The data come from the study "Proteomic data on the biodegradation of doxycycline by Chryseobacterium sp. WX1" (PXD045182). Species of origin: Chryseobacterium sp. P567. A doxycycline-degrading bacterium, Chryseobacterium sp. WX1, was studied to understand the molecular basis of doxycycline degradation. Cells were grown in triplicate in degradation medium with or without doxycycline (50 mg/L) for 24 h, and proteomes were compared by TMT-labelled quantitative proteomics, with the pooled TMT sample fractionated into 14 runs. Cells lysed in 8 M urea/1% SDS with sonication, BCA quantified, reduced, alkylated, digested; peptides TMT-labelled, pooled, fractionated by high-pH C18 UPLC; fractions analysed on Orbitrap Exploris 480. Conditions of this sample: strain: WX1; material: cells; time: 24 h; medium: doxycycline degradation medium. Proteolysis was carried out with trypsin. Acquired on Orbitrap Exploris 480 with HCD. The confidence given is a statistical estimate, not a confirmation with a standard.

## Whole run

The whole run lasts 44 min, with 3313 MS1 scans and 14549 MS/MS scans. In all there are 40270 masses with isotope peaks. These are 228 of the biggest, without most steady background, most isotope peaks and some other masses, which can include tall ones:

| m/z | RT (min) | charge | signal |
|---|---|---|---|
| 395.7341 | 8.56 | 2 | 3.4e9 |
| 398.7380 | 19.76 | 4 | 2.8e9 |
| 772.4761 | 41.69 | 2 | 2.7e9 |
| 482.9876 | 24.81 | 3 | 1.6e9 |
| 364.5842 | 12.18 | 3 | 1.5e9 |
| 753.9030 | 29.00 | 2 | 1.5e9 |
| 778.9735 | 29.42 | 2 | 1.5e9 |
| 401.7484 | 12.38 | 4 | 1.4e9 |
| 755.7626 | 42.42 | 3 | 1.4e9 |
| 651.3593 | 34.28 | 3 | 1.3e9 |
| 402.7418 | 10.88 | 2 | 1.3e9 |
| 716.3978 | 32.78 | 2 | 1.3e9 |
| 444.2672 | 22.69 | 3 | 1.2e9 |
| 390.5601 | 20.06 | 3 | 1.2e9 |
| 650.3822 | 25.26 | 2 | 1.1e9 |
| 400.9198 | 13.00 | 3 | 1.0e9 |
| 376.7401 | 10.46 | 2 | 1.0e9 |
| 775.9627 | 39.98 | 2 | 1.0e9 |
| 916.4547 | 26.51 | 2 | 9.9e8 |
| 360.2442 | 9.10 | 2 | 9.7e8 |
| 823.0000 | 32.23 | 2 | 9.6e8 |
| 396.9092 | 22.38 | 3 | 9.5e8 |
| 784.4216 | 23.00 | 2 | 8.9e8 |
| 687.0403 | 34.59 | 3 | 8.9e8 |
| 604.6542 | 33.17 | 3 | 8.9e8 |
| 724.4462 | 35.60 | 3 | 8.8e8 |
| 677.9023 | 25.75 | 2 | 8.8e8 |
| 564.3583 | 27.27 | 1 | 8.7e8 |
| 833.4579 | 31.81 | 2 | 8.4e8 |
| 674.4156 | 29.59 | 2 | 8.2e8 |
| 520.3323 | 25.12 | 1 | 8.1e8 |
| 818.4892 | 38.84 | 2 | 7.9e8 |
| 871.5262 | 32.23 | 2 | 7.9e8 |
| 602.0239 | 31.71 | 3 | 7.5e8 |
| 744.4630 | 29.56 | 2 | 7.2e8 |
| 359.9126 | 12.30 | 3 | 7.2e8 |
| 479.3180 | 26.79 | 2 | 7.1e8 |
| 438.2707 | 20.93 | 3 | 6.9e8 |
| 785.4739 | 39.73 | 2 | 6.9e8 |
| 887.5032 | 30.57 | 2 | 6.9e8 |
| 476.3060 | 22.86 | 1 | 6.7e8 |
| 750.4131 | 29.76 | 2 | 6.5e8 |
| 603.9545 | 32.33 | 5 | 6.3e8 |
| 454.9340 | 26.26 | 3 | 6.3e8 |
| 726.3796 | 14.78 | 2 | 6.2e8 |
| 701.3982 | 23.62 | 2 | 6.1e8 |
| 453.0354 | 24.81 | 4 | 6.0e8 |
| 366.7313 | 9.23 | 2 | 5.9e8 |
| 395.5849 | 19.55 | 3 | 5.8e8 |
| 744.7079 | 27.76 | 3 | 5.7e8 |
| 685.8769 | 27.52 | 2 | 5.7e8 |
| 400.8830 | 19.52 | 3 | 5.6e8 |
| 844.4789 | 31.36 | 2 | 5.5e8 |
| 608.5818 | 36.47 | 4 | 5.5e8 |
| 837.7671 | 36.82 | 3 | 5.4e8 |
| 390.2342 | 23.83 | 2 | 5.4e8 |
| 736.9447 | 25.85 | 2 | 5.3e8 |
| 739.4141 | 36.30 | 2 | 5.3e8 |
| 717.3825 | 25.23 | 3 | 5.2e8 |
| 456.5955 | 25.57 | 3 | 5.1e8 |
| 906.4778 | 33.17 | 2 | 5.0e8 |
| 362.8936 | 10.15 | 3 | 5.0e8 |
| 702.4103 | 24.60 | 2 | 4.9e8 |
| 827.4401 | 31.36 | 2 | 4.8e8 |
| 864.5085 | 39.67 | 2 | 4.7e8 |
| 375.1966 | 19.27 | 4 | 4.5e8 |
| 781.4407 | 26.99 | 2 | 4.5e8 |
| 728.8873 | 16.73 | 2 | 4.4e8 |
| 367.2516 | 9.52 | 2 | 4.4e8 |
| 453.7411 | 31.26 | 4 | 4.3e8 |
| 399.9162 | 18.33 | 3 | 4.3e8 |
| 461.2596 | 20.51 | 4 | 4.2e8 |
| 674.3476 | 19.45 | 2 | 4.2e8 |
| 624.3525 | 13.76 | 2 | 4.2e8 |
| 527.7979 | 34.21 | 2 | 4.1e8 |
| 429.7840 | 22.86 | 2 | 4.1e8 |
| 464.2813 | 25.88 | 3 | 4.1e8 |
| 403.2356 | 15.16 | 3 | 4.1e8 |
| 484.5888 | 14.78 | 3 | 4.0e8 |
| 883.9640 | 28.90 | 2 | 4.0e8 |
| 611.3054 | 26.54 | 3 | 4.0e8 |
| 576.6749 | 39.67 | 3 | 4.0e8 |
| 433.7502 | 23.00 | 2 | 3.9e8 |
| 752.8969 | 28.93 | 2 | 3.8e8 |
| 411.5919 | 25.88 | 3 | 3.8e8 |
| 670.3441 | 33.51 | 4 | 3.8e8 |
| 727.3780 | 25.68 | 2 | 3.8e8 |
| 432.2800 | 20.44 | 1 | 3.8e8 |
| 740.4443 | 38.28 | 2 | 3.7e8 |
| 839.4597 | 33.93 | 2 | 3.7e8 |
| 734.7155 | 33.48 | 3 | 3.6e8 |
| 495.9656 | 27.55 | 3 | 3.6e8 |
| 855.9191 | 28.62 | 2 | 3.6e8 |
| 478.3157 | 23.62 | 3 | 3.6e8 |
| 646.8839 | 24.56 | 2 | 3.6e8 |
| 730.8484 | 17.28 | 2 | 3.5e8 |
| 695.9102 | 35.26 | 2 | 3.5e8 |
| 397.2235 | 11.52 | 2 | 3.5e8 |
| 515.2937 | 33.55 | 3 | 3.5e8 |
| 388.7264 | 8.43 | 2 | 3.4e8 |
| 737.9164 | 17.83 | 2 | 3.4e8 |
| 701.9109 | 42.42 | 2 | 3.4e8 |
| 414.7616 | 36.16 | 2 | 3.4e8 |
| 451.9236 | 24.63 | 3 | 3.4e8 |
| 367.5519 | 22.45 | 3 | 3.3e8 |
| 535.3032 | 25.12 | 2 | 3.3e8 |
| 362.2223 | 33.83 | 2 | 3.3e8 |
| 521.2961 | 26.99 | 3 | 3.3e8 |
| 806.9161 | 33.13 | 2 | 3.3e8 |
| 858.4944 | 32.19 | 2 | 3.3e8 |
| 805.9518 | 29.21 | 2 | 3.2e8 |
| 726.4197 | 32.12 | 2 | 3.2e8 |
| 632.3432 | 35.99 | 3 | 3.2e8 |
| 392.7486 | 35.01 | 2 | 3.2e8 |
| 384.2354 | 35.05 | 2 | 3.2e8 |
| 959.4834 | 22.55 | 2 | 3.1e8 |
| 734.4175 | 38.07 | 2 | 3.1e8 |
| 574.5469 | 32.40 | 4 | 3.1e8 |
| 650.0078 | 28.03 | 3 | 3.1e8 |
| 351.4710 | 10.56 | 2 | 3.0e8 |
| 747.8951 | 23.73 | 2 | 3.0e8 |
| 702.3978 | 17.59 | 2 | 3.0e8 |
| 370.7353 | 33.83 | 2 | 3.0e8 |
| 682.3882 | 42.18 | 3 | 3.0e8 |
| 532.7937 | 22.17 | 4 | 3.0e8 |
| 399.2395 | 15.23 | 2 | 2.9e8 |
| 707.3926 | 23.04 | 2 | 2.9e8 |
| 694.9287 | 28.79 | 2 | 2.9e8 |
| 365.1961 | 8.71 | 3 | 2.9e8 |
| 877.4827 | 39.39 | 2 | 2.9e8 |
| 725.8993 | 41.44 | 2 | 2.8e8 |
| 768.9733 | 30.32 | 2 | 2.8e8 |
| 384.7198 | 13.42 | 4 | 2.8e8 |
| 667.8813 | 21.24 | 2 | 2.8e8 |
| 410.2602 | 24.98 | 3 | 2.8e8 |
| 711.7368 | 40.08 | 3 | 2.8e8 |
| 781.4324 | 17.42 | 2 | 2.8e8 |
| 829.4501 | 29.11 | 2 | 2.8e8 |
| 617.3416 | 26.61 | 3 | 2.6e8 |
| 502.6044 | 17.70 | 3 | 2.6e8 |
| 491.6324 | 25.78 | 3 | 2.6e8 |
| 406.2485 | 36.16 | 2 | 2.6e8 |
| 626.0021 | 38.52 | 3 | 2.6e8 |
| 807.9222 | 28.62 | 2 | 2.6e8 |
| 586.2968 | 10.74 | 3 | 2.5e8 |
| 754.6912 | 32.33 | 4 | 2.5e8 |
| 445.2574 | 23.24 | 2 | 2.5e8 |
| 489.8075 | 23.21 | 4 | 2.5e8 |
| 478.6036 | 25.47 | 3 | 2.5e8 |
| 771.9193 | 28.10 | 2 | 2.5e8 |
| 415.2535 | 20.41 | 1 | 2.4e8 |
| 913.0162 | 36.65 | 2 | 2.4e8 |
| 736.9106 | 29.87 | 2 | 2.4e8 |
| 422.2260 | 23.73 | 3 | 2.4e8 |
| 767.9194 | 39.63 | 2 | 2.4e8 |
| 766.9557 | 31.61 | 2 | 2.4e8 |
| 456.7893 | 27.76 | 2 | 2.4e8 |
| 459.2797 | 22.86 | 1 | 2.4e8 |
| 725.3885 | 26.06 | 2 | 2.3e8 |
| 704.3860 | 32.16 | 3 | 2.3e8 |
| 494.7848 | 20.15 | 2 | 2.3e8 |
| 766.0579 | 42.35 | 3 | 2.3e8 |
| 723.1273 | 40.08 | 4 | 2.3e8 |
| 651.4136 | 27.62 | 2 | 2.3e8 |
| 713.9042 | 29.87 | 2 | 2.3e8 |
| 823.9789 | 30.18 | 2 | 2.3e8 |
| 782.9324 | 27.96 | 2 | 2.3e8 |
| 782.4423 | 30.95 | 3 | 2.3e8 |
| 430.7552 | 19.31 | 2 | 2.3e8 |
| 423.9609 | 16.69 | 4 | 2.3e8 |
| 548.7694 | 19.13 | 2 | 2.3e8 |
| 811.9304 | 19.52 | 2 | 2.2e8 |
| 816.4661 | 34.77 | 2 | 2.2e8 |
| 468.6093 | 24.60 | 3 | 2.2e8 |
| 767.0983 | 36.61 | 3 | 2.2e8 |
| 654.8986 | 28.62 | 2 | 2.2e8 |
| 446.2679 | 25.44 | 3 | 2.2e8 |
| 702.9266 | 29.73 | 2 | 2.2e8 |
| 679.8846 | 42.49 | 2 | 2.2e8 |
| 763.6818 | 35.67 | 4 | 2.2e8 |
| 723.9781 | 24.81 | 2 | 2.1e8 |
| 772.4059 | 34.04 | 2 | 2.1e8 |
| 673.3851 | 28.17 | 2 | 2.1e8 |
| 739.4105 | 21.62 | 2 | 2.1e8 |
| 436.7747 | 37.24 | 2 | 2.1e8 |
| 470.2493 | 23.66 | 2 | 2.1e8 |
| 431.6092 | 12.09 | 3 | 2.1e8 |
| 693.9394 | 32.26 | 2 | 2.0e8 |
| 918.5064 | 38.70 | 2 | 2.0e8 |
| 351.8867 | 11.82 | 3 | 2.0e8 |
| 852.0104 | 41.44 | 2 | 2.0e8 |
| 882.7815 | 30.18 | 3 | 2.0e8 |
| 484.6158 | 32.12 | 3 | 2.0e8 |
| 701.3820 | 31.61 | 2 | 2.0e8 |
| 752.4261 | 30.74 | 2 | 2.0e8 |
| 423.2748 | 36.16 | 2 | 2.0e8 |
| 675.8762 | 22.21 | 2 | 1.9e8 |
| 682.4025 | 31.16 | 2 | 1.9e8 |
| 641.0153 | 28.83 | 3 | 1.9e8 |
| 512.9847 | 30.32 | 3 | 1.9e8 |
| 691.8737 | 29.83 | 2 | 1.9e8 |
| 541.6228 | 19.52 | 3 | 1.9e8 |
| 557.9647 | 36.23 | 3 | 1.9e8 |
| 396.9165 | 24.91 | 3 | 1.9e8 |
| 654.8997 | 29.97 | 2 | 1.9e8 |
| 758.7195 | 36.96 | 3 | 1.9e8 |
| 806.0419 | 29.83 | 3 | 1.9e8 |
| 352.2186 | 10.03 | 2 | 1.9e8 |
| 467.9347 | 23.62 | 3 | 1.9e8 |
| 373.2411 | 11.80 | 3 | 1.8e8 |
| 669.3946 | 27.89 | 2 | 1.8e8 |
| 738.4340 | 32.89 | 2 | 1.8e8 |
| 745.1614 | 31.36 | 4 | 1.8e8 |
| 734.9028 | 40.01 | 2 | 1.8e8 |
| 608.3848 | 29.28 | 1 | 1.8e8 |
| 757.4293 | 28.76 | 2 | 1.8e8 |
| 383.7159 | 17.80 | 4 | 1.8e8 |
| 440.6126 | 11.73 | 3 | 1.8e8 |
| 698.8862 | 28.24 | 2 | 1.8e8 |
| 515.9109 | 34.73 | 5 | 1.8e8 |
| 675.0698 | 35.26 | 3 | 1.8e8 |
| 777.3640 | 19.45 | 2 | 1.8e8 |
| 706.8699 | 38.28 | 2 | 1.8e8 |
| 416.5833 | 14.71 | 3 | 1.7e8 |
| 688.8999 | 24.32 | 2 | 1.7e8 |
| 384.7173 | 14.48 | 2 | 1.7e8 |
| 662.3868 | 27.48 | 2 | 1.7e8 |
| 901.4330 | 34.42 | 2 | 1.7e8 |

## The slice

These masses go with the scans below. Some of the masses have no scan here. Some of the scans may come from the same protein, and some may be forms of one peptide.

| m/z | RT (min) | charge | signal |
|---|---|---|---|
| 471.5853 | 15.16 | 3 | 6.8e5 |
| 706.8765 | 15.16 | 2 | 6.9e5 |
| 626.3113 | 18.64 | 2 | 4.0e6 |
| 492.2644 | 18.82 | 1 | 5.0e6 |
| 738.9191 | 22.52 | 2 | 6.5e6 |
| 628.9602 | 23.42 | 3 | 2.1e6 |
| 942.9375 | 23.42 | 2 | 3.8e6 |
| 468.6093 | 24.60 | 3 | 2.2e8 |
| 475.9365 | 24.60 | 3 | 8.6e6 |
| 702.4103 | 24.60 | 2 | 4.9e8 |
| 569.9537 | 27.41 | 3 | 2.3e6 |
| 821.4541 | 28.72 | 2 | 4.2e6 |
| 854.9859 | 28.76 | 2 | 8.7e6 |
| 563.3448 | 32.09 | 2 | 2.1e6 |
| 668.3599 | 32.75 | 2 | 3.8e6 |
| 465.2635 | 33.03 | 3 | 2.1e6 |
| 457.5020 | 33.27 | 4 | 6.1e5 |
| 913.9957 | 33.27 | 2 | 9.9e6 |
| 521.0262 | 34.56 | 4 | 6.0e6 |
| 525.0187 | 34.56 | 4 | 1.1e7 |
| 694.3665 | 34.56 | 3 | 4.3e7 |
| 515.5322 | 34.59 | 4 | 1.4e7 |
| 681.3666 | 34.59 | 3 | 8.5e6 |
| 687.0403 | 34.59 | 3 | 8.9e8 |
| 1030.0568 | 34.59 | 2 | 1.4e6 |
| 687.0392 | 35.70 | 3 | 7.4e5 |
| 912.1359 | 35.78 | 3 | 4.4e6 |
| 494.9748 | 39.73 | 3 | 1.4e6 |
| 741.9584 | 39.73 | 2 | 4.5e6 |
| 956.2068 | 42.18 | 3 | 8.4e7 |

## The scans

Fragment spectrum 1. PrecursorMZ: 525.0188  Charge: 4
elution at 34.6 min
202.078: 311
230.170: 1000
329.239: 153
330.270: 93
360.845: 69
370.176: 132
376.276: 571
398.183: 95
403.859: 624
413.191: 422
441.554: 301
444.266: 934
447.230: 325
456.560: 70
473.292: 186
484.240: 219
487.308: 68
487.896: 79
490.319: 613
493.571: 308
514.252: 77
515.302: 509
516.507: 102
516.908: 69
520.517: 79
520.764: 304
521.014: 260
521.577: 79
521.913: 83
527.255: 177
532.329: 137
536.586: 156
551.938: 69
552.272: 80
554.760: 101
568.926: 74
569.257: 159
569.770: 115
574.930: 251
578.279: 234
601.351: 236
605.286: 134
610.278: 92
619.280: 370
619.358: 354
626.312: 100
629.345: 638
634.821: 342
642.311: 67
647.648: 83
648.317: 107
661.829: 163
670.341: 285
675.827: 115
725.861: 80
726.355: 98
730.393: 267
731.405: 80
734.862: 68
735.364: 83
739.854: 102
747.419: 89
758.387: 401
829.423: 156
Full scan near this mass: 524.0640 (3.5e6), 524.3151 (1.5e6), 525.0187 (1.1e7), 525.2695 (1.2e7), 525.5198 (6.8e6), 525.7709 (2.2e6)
Assignment: (tmt)-VDANEAIQEIQENK(tmt) plus a calcium ion in place of two protons (+37.947 Da), site not determined (90%)
Assigned peaks: 230.170 [intact tag], 444.266 [b2], 629.345 [b4], 490.319 [y2], 376.276 [y1], 515.302 [b3], 758.387 [b5], 619.358 [y3], 634.821 [y8(2+)], 520.764 [prec-NH3(4+)], 670.341 [y9(2+)], 730.393 [y4-NH3], 521.014 [prec-NH3(4+) 13C], 601.351 [y3-H2O], 578.279 [y7(2+)], 473.292 [y2-NH3], 661.829 [y9-NH3(2+)], 829.423 [b6], 329.239 [b1], 569.770 [y7-NH3(2+)], 626.312 [y8-NH3(2+)], 726.355 [y10-NH3(2+)], 747.419 [y4], 735.364 [y10(2+) 13C], 725.861 [y10-H2O(2+)], 520.517 [prec-H2O(4+)], 514.252 [y6(2+)], 487.308 [a3], 734.862 [y10(2+)]

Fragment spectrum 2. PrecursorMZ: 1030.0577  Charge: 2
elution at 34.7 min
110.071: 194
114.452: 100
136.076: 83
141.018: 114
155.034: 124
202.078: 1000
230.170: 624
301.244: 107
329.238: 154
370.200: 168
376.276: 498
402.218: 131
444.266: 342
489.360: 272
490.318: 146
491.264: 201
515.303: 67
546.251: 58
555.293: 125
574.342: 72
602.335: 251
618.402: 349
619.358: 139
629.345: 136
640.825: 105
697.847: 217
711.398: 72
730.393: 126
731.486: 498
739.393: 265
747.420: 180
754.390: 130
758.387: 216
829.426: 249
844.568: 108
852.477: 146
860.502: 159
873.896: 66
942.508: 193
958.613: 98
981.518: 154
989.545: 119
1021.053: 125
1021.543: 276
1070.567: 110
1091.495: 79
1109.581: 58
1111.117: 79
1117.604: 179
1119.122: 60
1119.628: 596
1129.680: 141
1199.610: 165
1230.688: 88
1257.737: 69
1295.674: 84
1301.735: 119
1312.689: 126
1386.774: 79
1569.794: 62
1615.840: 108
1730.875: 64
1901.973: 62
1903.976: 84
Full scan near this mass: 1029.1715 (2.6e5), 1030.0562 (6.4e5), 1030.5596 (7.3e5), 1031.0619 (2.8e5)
Against scan 1, this peptide measures about 37.95 Da lighter. The peaks in common include scan 1's b3, b4, b5, b6, y1, y2, y3 and y4.
Assignment: (tmt)-VDANEAIQEIQENK(tmt) (99%)
Assigned peaks: 230.170 [intact tag], 376.276 [y1], 444.266 [b2], 1021.543 [prec-NH3(2+)], 602.335 [y3-NH3], 829.426 [b6], 758.387 [b5], 942.508 [b7], 747.420 [y4], 1117.604 [y7], 1199.610 [b9], 860.502 [y5], 329.238 [b1], 490.318 [y2], 619.358 [y3], 629.345 [b4], 1312.689 [b10], 730.393 [y4-NH3], 1021.053 [prec-H2O(2+)], 989.545 [y6], 1301.735 [y9], 1070.567 [b8], 1615.840 [y12], 301.244 [a1], 1230.688 [y8], 1295.674 [b10-NH3], 515.303 [b3], 1730.875 [y13], 1569.794 [b12]

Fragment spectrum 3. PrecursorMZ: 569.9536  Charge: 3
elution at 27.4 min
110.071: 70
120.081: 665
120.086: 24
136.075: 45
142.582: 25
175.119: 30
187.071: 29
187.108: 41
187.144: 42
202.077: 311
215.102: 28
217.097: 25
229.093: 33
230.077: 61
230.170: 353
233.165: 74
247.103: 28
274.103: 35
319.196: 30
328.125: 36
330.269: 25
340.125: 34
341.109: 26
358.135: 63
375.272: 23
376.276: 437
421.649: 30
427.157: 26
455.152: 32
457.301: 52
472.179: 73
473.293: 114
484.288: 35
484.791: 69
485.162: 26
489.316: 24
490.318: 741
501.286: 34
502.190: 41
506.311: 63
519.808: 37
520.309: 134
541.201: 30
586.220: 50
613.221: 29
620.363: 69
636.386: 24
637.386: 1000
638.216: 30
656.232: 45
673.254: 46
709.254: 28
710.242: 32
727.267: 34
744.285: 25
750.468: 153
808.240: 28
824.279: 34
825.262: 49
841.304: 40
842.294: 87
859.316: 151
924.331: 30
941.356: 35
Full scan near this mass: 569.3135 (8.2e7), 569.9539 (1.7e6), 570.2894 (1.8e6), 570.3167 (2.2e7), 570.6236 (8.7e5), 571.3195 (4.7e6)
Assignment: NDQNNSADVIFNK(tmt) (99%)
Assigned peaks: 637.386 [y3], 490.318 [y2], 120.081 [immonium F], 376.276 [y1], 230.170 [intact tag], 750.468 [y4], 859.316 [b8], 473.293 [y2-NH3], 842.294 [b8-NH3], 472.179 [b4], 620.363 [y3-NH3], 358.135 [b3], 230.077 [b2], 586.220 [b5], 673.254 [b6], 656.232 [b6-NH3], 187.108 [internal DV-CO], 841.304 [b8-H2O], 274.103 [internal SAD], 941.356 [b9-NH3], 340.125 [b3-H2O], 727.267 [b7-NH3], 229.093 [internal NN], 455.152 [b4-NH3], 319.196 [y3(2+)], 187.071 [internal AD], 215.102 [internal DV], 341.109 [b3-NH3], 744.285 [b7]

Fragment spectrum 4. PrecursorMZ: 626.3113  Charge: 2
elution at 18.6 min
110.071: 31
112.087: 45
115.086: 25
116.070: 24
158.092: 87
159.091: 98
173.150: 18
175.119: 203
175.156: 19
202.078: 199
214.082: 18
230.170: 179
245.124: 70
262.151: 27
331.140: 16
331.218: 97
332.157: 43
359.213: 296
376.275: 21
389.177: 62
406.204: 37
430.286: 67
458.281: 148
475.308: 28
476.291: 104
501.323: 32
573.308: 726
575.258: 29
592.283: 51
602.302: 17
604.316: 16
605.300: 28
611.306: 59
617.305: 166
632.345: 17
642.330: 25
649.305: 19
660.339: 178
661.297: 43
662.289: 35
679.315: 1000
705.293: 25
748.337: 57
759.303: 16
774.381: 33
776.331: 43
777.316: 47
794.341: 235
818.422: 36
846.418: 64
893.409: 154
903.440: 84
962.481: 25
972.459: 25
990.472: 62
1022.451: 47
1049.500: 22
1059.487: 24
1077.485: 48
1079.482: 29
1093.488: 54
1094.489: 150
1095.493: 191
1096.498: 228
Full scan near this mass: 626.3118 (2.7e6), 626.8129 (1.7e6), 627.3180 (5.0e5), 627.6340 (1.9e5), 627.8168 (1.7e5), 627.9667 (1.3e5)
Assignment: (tmt)-EVN(deam)SWGSSR (99%)
Assigned peaks: 679.315 [y6], 573.308 [b3], 359.213 [b1], 794.341 [y7], 175.119 [y1], 230.170 [intact tag], 660.339 [b4], 617.305 [prec-H2O(2+)], 893.409 [y8], 458.281 [b2], 159.091 [immonium W], 331.218 [a1], 158.092 [y1-NH3], 903.440 [b6], 245.124 [y2-NH3], 430.286 [a2], 846.418 [b5], 990.472 [b7], 389.177 [y4-NH3], 592.283 [y5], 777.316 [y7-NH3], 112.087 [immonium R-NH3], 332.157 [y3-NH3], 776.331 [y7-H2O], 406.204 [y4], 818.422 [a5], 662.289 [y6-NH3], 575.258 [y5-NH3], 262.151 [y2], 962.481 [a7], 642.330 [b4-H2O], 972.459 [b7-H2O], 1059.487 [b8-H2O], 632.345 [a4], 331.140 [internal SWG]

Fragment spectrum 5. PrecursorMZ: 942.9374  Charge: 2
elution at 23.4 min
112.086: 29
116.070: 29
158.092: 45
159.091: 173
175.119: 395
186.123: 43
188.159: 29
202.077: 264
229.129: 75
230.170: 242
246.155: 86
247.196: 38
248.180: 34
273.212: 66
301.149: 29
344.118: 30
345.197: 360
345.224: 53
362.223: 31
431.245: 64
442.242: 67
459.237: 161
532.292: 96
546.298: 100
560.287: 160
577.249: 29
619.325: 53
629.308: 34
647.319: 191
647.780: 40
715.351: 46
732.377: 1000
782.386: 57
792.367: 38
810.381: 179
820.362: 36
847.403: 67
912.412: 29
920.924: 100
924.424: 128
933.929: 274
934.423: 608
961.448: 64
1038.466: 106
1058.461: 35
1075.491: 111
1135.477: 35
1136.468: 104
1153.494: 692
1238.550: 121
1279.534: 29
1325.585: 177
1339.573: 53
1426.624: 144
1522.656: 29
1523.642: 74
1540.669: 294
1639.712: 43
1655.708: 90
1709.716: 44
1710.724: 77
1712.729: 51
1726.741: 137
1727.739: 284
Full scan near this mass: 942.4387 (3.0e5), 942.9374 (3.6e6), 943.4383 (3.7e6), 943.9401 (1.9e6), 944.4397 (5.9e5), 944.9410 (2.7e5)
Assignment: (tmt)-DNTSYNNDWSNVAR (99%)
Assigned peaks: 732.377 [y6], 1153.494 [b8], 934.423 [prec-NH3(2+)], 175.119 [y1], 345.197 [b1], 933.929 [prec-H2O(2+)], 230.170 [intact tag], 647.319 [b4], 810.381 [b5], 1325.585 [y11], 159.091 [immonium W], 459.237 [b2], 560.287 [b3], 924.424 [b6], 1238.550 [y10], 1075.491 [y9], 1038.466 [b7], 1136.468 [b8-NH3], 546.298 [y5], 532.292 [a3], 246.155 [y2], 229.129 [y2-NH3], 442.242 [y4-NH3], 847.403 [y7], 431.245 [a2], 961.448 [y8], 782.386 [a5], 1339.573 [b9], 345.224 [y3], 619.325 [a4], 715.351 [y6-NH3], 158.092 [y1-NH3], 1639.712 [b12], 792.367 [b5-H2O], 1058.461 [y9-NH3], 1135.477 [b8-H2O], 629.308 [b4-H2O], 344.118 [internal NND], 112.086 [immonium R-NH3], 301.149 [internal SNV]

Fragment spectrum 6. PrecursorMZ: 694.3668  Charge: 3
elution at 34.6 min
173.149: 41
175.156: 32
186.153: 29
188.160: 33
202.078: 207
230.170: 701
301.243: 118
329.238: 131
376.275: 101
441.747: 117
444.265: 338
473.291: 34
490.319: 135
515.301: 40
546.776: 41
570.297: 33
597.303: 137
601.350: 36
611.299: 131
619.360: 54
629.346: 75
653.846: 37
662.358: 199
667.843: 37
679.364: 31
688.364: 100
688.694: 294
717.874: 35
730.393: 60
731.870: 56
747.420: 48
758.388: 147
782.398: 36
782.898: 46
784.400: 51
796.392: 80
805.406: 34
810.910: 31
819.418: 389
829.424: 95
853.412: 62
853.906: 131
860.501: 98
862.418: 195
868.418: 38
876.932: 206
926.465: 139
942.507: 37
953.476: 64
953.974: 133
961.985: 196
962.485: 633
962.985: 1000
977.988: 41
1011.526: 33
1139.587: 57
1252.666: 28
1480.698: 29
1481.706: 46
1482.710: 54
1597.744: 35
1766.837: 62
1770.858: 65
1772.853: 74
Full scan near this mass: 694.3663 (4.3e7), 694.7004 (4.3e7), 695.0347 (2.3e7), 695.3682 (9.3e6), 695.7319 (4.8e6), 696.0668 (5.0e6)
Compared with scan 2, this peptide measures about 21.98 Da heavier. The peaks in common include that scan's b5, b6, b7, y1, y2, y3, y4 and y5. Shifted by that mass: scan 2's y6 to 1011.526, y7 to 1139.587, y8 to 1252.666.
Assignment: (tmt)-VDANEAIQEIQENK(tmt) with a sodium ion in place of a proton (+21.982 Da) (unlocalised) (90%)
Assigned peaks: 230.170 [intact tag], 819.418 [y12(2+)], 444.265 [b2], 688.694 [prec-NH3(3+)], 876.932 [y13(2+)], 662.358 [y9(2+)], 758.388 [b5], 490.319 [y2], 329.238 [b1], 301.243 [a1], 376.275 [y1], 688.364 [prec-H2O(3+)], 860.501 [y5], 829.424 [b6], 629.346 [b4], 730.393 [y4-NH3], 1139.587 [y7], 619.360 [y3], 747.420 [y4], 515.301 [b3], 868.418 [y13-NH3(2+)], 942.507 [b7], 653.846 [y9-NH3(2+)], 601.350 [y3-H2O], 717.874 [y10-H2O(2+)], 473.291 [y2-NH3], 1011.526 [y6], 570.297 [y7(2+)], 810.910 [y12-NH3(2+)], 1252.666 [y8]

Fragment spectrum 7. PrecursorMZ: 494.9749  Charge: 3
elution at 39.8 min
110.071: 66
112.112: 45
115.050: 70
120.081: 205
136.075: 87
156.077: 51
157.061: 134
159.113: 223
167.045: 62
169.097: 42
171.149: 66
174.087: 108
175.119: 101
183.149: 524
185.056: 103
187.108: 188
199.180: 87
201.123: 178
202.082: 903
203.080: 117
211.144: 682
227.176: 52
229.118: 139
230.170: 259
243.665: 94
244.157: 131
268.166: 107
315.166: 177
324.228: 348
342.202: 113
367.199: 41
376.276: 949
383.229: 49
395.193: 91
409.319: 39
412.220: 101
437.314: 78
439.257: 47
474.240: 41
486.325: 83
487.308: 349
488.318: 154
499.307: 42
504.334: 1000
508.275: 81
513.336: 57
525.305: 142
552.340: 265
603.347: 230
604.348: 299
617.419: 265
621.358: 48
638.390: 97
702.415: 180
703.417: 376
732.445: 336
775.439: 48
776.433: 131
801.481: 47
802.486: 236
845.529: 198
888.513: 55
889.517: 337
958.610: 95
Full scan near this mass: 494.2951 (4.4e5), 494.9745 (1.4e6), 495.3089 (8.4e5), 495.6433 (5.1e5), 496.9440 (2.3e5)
Assignment: SNLPIILDIQK(tmt) (99%)
Assigned peaks: 504.334 [y2], 376.276 [y1], 202.082 [b2], 211.144 [internal LP], 183.149 [internal LP-CO], 487.308 [y2-NH3], 324.228 [internal LPI], 732.445 [y4], 617.419 [y3], 552.340 [internal PIILD], 230.170 [intact tag], 845.529 [y5], 201.123 [internal LD-CO], 315.166 [b3], 525.305 [b5], 229.118 [internal LD], 244.157 [y2-NH3(2+)], 342.202 [internal ILD], 174.087 [a2], 185.056 [b2-NH3], 412.220 [b4], 638.390 [b6], 958.610 [y6], 395.193 [b4-NH3], 199.180 [internal II-CO], 486.325 [y2-H2O], 508.275 [b5-NH3], 437.314 [internal LPII], 227.176 [internal II], 621.358 [b6-NH3]

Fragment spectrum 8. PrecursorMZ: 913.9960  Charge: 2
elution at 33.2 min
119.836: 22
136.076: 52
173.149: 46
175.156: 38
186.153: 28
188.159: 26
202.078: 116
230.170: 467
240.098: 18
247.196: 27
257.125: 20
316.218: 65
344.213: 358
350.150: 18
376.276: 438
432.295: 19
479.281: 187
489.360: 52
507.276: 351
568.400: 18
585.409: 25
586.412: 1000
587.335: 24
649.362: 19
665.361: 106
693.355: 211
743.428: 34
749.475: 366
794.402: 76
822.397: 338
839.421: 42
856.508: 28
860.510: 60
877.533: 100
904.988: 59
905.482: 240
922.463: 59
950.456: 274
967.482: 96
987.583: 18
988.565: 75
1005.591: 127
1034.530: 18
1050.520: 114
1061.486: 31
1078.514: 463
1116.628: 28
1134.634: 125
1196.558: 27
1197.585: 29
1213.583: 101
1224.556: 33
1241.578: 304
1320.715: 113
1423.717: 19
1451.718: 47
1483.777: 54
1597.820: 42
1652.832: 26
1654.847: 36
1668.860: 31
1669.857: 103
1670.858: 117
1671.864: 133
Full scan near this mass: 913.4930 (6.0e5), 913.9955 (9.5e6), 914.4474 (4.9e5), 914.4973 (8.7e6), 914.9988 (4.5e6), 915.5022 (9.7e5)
Assignment: (tmt)-NYWEQQYPLK(tmt) (99%)
Assigned peaks: 586.412 [y3], 230.170 [intact tag], 1078.514 [b6], 376.276 [y1], 749.475 [y4], 344.213 [b1], 507.276 [b2], 822.397 [b4], 1241.578 [b7], 950.456 [b5], 905.482 [prec-NH3(2+)], 693.355 [b3], 479.281 [a2], 1005.591 [y6], 1134.634 [y7], 1050.520 [a6], 1320.715 [y8], 665.361 [a3], 1213.583 [a7], 877.533 [y5], 794.402 [a4], 988.565 [y6-NH3], 316.218 [a1], 860.510 [y5-NH3], 922.463 [a5], 904.988 [prec-H2O(2+)], 1483.777 [y9], 489.360 [y2], 136.076 [immonium Y], 1451.718 [b9], 1224.556 [b7-NH3], 1061.486 [b6-NH3], 1116.628 [y7-H2O], 257.125 [internal QQ], 1423.717 [a9], 568.400 [y3-H2O], 350.150 [internal YW]

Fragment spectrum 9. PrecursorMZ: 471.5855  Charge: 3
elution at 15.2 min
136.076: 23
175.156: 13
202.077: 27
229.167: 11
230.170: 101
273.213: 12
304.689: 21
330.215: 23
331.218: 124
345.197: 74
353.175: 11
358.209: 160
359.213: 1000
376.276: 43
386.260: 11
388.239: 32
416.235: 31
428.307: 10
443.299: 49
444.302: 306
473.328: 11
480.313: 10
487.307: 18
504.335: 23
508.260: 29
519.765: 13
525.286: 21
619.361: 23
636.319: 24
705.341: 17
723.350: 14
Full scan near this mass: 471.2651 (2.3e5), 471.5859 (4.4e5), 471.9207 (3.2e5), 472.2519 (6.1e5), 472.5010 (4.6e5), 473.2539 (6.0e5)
Assignment: (tmt)-DYQSADQK(tmt) (90%)
Assigned peaks: 230.170 [intact tag], 345.197 [b1], 376.276 [y1], 508.260 [b2], 636.319 [b3], 136.076 [immonium Y], 504.335 [y2], 619.361 [y3], 487.307 [y2-NH3], 705.341 [b4-H2O], 723.350 [b4]

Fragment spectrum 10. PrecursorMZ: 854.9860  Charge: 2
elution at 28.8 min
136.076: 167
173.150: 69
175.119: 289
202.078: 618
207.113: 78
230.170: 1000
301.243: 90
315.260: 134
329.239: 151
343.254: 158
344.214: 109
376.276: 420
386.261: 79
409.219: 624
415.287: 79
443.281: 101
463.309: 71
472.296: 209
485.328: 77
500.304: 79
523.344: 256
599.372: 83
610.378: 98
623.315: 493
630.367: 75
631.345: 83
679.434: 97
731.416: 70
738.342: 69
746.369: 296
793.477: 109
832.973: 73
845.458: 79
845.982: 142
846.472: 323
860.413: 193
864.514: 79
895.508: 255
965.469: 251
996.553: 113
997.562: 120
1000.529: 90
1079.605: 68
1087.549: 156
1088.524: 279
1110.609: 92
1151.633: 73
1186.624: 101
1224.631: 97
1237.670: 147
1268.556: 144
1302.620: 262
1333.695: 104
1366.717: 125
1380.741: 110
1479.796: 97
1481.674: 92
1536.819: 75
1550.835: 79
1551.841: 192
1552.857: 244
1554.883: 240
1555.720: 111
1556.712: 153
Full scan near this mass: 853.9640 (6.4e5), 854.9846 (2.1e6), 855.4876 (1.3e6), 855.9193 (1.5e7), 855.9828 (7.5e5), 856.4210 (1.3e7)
Assignment: (tmt)-IEGTTNANGVFK(tmt) (99%)
Assigned peaks: 230.170 [intact tag], 376.276 [y1], 846.472 [prec-NH3(2+)], 523.344 [y2], 472.296 [b2], 343.254 [b1], 1087.549 [b9], 1237.670 [y10], 845.982 [prec-H2O(2+)], 315.260 [a1], 1366.717 [y11], 793.477 [y5], 1333.695 [b11], 1186.624 [b10], 679.434 [y4], 864.514 [y6], 845.458 [b6], 630.367 [b4], 731.416 [b5], 1079.605 [y8]
Likely co-fragmented peptide: (tmt)-GGVGMDNIDVDYAR, 2+, precursor 855.91. Ions: 175.119 [y1], 344.214 [b2], 409.219 [y3], 443.281 [b3], 500.304 [b4], 623.315 [y5], 631.345 [b5], 738.342 [y6], 746.369 [b6], 860.413 [b7], 965.469 [y8], 1088.524 [b9], 1268.556 [y11], 1302.620 [b11]

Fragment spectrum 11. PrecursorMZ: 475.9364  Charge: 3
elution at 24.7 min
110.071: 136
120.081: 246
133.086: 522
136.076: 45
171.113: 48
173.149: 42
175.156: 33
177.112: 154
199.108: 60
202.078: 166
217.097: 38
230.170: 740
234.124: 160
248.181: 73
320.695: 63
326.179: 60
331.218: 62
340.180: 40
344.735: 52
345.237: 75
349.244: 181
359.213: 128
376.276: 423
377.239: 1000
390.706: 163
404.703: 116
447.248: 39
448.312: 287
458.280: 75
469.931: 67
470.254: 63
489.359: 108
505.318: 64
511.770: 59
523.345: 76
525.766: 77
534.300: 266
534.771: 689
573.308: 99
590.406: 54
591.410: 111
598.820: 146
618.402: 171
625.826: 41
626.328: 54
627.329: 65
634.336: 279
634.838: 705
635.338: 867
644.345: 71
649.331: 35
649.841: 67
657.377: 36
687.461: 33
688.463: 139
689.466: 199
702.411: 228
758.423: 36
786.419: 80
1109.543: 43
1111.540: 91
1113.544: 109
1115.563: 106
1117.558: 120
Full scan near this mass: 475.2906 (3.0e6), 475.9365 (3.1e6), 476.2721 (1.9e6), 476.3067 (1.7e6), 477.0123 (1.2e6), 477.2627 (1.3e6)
Assignment: (tmt)-EVAQELEK(tmt) and a sodium ion in place of a proton (+21.982 Da), position not fixed by the fragments (40%)
Assigned peaks: 230.170 [intact tag], 376.276 [y1], 534.300 [y7(2+)], 618.402 [y3], 359.213 [b1], 458.280 [b2], 469.931 [prec-H2O(3+)], 505.318 [y2], 331.218 [a1], 657.377 [b4]

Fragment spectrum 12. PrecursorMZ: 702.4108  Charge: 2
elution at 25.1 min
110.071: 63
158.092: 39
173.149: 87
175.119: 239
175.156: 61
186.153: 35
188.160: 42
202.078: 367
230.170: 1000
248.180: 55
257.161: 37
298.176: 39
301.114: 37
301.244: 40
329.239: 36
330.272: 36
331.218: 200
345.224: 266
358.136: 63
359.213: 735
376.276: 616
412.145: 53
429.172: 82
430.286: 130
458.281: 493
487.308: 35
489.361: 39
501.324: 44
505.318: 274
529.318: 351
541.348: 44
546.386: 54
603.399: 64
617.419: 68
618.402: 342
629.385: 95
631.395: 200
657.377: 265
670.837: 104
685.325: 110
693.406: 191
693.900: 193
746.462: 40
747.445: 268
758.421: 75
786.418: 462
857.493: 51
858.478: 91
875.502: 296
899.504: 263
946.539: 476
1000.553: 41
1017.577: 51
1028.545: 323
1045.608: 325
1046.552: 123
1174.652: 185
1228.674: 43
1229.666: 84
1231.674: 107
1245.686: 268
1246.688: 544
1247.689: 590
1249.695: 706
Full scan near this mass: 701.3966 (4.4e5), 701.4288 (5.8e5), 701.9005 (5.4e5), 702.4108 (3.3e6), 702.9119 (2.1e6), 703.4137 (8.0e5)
Assignment: (tmt)-EVAQELEK(tmt) (99%)
Assigned peaks: 230.170 [intact tag], 359.213 [b1], 376.276 [y1], 458.281 [b2], 946.539 [y6], 786.418 [b5], 529.318 [b3], 618.402 [y3], 1045.608 [y7], 1028.545 [b7], 875.502 [y5], 505.318 [y2], 747.445 [y4], 657.377 [b4], 899.504 [b6], 331.218 [a1], 693.900 [prec-NH3(2+)], 693.406 [prec-H2O(2+)], 430.286 [a2], 629.385 [a4], 858.478 [y5-NH3], 758.421 [a5], 857.493 [y5-H2O], 501.324 [a3], 1000.553 [a7], 487.308 [y2-H2O]

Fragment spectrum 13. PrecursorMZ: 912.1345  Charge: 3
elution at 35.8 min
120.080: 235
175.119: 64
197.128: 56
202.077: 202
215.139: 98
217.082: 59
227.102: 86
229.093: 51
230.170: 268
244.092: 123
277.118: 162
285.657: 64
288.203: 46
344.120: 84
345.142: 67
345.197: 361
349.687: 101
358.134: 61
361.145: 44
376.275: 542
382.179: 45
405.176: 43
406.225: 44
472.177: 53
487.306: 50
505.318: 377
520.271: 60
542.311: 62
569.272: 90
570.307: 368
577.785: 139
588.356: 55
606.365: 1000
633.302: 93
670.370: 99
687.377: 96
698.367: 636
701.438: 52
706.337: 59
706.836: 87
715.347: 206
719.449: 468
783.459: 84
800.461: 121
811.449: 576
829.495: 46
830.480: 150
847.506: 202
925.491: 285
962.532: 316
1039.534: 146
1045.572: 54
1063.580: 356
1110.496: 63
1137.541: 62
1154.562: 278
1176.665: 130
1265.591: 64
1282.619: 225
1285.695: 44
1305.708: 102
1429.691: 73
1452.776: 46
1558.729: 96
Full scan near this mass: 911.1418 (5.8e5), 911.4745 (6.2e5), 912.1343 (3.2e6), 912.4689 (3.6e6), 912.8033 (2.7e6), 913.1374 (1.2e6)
Assignment: (tmt)-DPQQLNNDQFELTDQLTEK(tmt) (99%)
Assigned peaks: 606.365 [y3], 698.367 [b4], 811.449 [b5], 376.275 [y1], 719.449 [y4], 505.318 [y2], 570.307 [b3], 345.197 [b1], 1063.580 [y7], 962.532 [y6], 925.491 [b6], 1154.562 [b8], 230.170 [intact tag], 120.080 [immonium F], 1282.619 [b9], 847.506 [y5], 277.118 [internal FE], 830.480 [y5-NH3], 1039.534 [b7], 1176.665 [y8], 244.092 [internal DQ], 1305.708 [y9], 670.370 [a4], 215.139 [internal LT], 1558.729 [b11], 344.120 [internal NND], 783.459 [a5], 1429.691 [b10], 345.142 [internal TDQ], 1265.591 [b9-NH3], 542.311 [a3], 1137.541 [b8-NH3], 358.134 [internal NDQ], 217.082 [internal TD], 197.128 [internal LT-H2O], 588.356 [y3-H2O], 1045.572 [y7-H2O], 472.177 [internal NNDQ], 701.438 [y4-H2O], 229.093 [internal NN], 487.306 [y2-H2O], 829.495 [y5-H2O], 1452.776 [y10], 405.176 [internal QFE]

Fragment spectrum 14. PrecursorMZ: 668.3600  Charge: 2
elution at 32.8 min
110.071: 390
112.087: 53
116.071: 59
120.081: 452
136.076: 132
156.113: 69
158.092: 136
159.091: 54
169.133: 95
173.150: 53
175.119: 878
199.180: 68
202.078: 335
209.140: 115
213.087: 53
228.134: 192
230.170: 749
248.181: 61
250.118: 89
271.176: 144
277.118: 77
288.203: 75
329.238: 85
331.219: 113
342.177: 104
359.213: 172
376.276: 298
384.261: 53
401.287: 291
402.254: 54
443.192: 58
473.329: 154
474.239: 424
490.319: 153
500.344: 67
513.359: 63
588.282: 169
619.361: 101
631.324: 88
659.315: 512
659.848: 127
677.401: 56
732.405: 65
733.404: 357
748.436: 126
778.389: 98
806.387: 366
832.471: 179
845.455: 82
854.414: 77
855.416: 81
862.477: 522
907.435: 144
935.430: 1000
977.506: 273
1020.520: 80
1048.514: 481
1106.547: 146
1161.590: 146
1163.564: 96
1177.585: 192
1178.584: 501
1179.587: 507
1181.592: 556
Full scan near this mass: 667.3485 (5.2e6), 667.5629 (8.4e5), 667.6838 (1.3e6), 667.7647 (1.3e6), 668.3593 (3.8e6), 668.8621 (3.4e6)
Assignment: (tmt)-EN(deam)NAFELIR (99%)
Assigned peaks: 935.430 [b6], 175.119 [y1], 230.170 [intact tag], 862.477 [y7], 659.315 [b4], 1048.514 [b7], 120.081 [immonium F], 474.239 [b2], 806.387 [b5], 401.287 [y3], 977.506 [y8], 359.213 [b1], 588.282 [b3], 1161.590 [b8], 907.435 [a6], 271.176 [y2-NH3], 158.092 [y1-NH3], 659.848 [prec-NH3(2+)], 748.436 [y6], 331.219 [a1], 778.389 [a5], 631.324 [a4], 845.455 [y7-NH3], 1020.520 [a7], 277.118 [internal FE], 288.203 [y2], 677.401 [y5], 384.261 [y3-NH3], 112.087 [immonium R-NH3]

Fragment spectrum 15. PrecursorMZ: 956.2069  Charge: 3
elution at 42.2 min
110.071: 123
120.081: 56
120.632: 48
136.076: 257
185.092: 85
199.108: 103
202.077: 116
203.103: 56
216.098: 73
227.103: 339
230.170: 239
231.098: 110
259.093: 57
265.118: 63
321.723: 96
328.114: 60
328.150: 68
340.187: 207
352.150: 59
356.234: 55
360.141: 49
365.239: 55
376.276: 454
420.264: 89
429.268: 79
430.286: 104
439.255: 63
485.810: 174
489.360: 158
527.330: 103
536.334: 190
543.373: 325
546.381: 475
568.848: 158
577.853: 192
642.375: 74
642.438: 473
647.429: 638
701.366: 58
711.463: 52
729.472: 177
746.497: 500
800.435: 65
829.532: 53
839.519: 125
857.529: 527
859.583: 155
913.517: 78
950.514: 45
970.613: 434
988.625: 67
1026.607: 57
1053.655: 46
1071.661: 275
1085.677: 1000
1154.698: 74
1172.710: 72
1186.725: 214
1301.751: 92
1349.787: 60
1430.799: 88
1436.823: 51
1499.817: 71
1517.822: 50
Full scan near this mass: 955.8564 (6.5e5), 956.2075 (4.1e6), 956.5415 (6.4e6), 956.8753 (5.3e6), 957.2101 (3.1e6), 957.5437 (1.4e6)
Assignment: (tmt)-SLIVSQLTTEESYTPEIVTGLK(tmt) (99%)
Assigned peaks: 1085.677 [y8], 647.429 [y4], 857.529 [b6], 746.497 [y5], 546.381 [y3], 642.438 [b4], 376.276 [y1], 970.613 [b7], 227.103 [internal PE], 543.373 [b3], 1071.661 [b8], 136.076 [immonium Y], 230.170 [intact tag], 1186.725 [y9], 340.187 [internal PEI], 729.472 [b5], 485.810 [y7-H2O(2+)], 489.360 [y2], 859.583 [y6], 839.519 [b6-H2O], 231.098 [internal TE], 430.286 [b2], 199.108 [internal TP], 1301.751 [b10], 1430.799 [b11], 185.092 [internal TT-H2O], 1154.698 [b9-H2O], 216.098 [internal SQ], 1172.710 [b9], 1499.817 [b12-H2O], 328.150 [internal TPE], 988.625 [y7], 265.118 [internal YT], 439.255 [internal PEIV], 1349.787 [y10], 352.150 [internal SYT], 259.093 [internal EE], 203.103 [internal TT], 365.239 [y5-NH3(2+)], 829.532 [a6], 711.463 [b5-H2O], 1436.823 [y11], 1517.822 [b12], 360.141 [internal TEE], 1053.655 [b8-H2O]

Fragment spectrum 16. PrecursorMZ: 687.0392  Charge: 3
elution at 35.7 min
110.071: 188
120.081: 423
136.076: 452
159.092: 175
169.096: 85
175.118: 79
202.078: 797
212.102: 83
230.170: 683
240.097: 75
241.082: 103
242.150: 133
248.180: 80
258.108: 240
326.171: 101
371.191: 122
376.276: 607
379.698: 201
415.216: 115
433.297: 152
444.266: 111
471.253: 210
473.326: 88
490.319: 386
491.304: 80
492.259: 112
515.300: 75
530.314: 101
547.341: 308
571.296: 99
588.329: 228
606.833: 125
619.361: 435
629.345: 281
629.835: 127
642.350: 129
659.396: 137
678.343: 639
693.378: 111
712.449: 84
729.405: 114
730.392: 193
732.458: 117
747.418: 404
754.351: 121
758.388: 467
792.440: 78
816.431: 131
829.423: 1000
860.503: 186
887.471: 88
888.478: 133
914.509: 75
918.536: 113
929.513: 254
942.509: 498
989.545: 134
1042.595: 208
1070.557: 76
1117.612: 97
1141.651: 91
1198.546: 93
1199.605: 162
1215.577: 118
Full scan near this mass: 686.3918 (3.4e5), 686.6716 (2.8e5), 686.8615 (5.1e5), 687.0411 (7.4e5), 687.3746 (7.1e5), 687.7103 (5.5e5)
Same neutral mass as scan 2, at another charge. Recurring here: scan 2's b9, y1, y2, y3, y4, y5, y6 and y7.
Assignment: (tmt)-VDANEAIQEIQENK(tmt) (99%)
Assigned peaks: 829.423 [b6], 230.170 [intact tag], 376.276 [y1], 942.509 [b7], 758.388 [b5], 619.361 [y3], 747.418 [y4], 490.319 [y2], 629.345 [b4], 730.392 [y4-NH3], 860.503 [y5], 1199.605 [b9], 989.545 [y6], 371.191 [internal IQE], 729.405 [y4-H2O], 444.266 [b2], 1117.612 [y7], 914.509 [a7], 515.300 [b3]

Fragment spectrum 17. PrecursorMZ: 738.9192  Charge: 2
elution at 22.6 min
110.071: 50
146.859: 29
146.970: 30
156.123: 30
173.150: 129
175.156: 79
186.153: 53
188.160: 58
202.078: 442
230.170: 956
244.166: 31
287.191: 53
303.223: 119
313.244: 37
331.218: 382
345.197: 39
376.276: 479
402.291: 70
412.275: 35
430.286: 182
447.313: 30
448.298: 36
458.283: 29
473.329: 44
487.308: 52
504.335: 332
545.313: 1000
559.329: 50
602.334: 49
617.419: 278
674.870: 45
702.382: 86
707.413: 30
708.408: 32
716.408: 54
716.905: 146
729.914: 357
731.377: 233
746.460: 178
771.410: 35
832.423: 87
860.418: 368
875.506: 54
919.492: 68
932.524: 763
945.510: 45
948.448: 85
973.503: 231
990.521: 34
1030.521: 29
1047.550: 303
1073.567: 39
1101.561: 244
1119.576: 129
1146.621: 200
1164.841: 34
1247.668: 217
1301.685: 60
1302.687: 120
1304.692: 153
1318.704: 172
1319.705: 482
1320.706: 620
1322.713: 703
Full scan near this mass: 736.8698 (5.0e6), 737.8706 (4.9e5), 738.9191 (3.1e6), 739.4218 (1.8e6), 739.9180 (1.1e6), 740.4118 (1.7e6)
Assignment: (tmt)-TVN(deam)GEELQK(tmt) (99%)
Assigned peaks: 545.313 [b3], 230.170 [intact tag], 932.524 [y6], 376.276 [y1], 331.218 [b1], 860.418 [b6], 729.914 [prec-H2O(2+)], 504.335 [y2], 1047.550 [y7], 617.419 [y3], 1101.561 [b8], 731.377 [b5], 973.503 [b7], 1146.621 [y8], 430.286 [b2], 746.460 [y4], 303.223 [a1], 832.423 [a6], 402.291 [a2], 875.506 [y5], 487.308 [y2-NH3], 602.334 [b4], 945.510 [a7], 1073.567 [a8], 412.275 [b2-H2O], 1030.521 [y7-NH3]

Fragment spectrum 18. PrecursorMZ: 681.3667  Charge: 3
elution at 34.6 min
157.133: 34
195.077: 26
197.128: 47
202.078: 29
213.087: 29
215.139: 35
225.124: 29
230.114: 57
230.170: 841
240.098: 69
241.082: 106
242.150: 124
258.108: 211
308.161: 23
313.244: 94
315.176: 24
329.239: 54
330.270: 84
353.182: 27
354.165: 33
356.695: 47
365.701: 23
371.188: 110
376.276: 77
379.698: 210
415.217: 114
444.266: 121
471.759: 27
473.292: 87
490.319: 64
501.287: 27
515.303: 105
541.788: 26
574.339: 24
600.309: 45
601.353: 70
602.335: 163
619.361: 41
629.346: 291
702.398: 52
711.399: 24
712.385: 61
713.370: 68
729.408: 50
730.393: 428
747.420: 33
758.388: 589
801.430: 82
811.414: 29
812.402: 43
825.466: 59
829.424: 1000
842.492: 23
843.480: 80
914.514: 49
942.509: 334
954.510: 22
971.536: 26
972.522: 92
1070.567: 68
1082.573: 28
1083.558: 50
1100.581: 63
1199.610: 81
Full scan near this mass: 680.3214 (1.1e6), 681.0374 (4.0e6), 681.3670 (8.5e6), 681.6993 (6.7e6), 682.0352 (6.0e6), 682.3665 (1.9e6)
Assignment: unassigned

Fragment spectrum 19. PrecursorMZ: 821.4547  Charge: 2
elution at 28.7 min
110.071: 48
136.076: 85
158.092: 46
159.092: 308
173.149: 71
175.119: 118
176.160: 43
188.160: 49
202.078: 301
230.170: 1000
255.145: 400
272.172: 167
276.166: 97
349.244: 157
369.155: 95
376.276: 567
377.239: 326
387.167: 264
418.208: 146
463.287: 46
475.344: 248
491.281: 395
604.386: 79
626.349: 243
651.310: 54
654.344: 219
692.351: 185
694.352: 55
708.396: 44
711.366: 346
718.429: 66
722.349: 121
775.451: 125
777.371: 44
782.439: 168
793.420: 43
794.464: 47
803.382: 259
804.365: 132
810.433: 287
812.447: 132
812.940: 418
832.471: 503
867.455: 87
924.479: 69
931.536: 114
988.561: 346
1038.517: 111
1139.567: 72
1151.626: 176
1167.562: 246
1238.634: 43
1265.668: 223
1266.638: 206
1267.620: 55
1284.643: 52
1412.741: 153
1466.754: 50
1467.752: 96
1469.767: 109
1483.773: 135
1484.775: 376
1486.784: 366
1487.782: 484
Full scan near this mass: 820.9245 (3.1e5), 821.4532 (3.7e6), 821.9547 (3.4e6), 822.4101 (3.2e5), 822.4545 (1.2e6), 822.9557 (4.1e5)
Assignment: (tmt)-FNYGVGGNEVK(tmt) (99%)
Assigned peaks: 230.170 [intact tag], 376.276 [y1], 832.471 [y6], 812.940 [prec-NH3(2+)], 491.281 [b2], 711.366 [b4], 988.561 [y8], 377.239 [b1], 810.433 [b5], 475.344 [y2], 1167.562 [b9], 626.349 [a3], 1265.668 [y10], 654.344 [b3], 1266.638 [b10], 1151.626 [y9], 782.439 [a5], 349.244 [a1], 812.447 [prec-H2O(2+)], 775.451 [y5], 931.536 [y7], 1038.517 [b8], 867.455 [b6], 136.076 [immonium Y], 604.386 [y3], 1139.567 [a9], 924.479 [b7], 718.429 [y4], 463.287 [a2], 1238.634 [a10]

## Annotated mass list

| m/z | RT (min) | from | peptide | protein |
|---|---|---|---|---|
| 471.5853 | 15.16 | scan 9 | (tmt)-DYQSADQK(tmt) | Alpha-2-macroglobulin domain-containing protein (A0A411DIF3) |
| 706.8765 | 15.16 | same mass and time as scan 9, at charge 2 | (tmt)-DYQSADQK(tmt) | Alpha-2-macroglobulin domain-containing protein (A0A411DIF3) |
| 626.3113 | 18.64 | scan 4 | (tmt)-EVN(deam)SWGSSR | Alpha-2-macroglobulin domain-containing protein (A0A411DIF3) |
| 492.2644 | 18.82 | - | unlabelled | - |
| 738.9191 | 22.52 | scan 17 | (tmt)-TVN(deam)GEELQK(tmt) | Alpha-2-macroglobulin domain-containing protein (A0A411DIF3) |
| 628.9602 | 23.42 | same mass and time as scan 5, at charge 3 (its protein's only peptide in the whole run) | (tmt)-DNTSYNNDWSNVAR | DUF2235 domain-containing protein (A0A411DJB8) (rests on one peptide) |
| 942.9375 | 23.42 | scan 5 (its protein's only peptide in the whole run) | (tmt)-DNTSYNNDWSNVAR | DUF2235 domain-containing protein (A0A411DJB8) (rests on one peptide) |
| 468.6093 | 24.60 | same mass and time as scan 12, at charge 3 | (tmt)-EVAQELEK(tmt) | Type VI secretion system contractile sheath small subunit (A0A411DQP1) |
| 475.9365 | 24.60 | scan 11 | (tmt)-EVAQELEK(tmt) with a sodium ion in place of a proton (+21.982 Da); the site is not settled (only a guess) | Type VI secretion system contractile sheath small subunit (A0A411DQP1), if the peptide is right |
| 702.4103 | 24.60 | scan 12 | (tmt)-EVAQELEK(tmt) | Type VI secretion system contractile sheath small subunit (A0A411DQP1) |
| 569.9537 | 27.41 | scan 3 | NDQNNSADVIFNK(tmt) | Alpha-2-macroglobulin domain-containing protein (A0A411DIF3) |
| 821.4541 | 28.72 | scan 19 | (tmt)-FNYGVGGNEVK(tmt) | Type VI secretion system contractile sheath small subunit (A0A411DQP1) |
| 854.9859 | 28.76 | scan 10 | (tmt)-IEGTTNANGVFK(tmt) | Alpha-2-macroglobulin domain-containing protein (A0A411DIF3) |
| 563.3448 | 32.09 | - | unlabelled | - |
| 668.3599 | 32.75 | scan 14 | (tmt)-EN(deam)NAFELIR | Alpha-2-macroglobulin domain-containing protein (A0A411DIF3) |
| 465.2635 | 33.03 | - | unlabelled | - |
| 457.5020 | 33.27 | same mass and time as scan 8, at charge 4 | (tmt)-NYWEQQYPLK(tmt) | Alpha-2-macroglobulin domain-containing protein (A0A411DIF3) |
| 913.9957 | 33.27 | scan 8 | (tmt)-NYWEQQYPLK(tmt) | Alpha-2-macroglobulin domain-containing protein (A0A411DIF3) |
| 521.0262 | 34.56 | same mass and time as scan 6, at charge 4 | (tmt)-VDANEAIQEIQENK(tmt) with a sodium ion in place of a proton (+21.982 Da); the site is not settled | Type VI secretion system contractile sheath small subunit (A0A411DQP1) |
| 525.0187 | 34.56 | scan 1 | (tmt)-VDANEAIQEIQENK(tmt) and a calcium ion in place of two protons (+37.947 Da), position not fixed by the fragments | Type VI secretion system contractile sheath small subunit (A0A411DQP1) |
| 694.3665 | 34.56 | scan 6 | (tmt)-VDANEAIQEIQENK(tmt) with a sodium ion in place of a proton (+21.982 Da) (unlocalised) | Type VI secretion system contractile sheath small subunit (A0A411DQP1) |
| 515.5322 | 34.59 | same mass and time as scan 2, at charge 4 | (tmt)-VDANEAIQEIQENK(tmt) | Type VI secretion system contractile sheath small subunit (A0A411DQP1) |
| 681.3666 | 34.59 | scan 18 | unlabelled | - |
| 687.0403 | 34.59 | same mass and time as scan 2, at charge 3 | (tmt)-VDANEAIQEIQENK(tmt) | Type VI secretion system contractile sheath small subunit (A0A411DQP1) |
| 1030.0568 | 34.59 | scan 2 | (tmt)-VDANEAIQEIQENK(tmt) | Type VI secretion system contractile sheath small subunit (A0A411DQP1) |
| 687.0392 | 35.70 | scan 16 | (tmt)-VDANEAIQEIQENK(tmt) | Type VI secretion system contractile sheath small subunit (A0A411DQP1) |
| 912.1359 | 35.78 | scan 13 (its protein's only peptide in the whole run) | (tmt)-DPQQLNNDQFELTDQLTEK(tmt) | DUF4153 domain-containing protein (A0A411DTJ6) (rests on one peptide) |
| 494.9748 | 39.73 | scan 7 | SNLPIILDIQK(tmt) | Alpha-2-macroglobulin domain-containing protein (A0A411DIF3) |
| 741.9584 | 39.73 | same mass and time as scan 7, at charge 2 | SNLPIILDIQK(tmt) | Alpha-2-macroglobulin domain-containing protein (A0A411DIF3) |
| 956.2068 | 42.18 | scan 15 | (tmt)-SLIVSQLTTEESYTPEIVTGLK(tmt) | Type VI secretion system contractile sheath small subunit (A0A411DQP1) |

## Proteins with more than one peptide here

- Scans 1, 2, 6, 12, 15, 16 and 19: 4 peptides of Type VI secretion system contractile sheath small subunit (EU348_16565, A0A411DQP1, Chryseobacterium indologenes). These scans cover residues 42-88 and 179-186 of its 186 residues. Scan 11 may belong here too.
- Scans 3, 4, 7, 8, 9, 10, 14 and 17: 8 peptides of Alpha-2-macroglobulin domain-containing protein (EU348_02905, A0A411DIF3, Chryseobacterium indologenes). These scans cover residues 44-54, 59-67, 491-502, 1436-1448, 1575-1582, 1620-1629, 1740-1748 and 1851-1859 of its 1977 residues.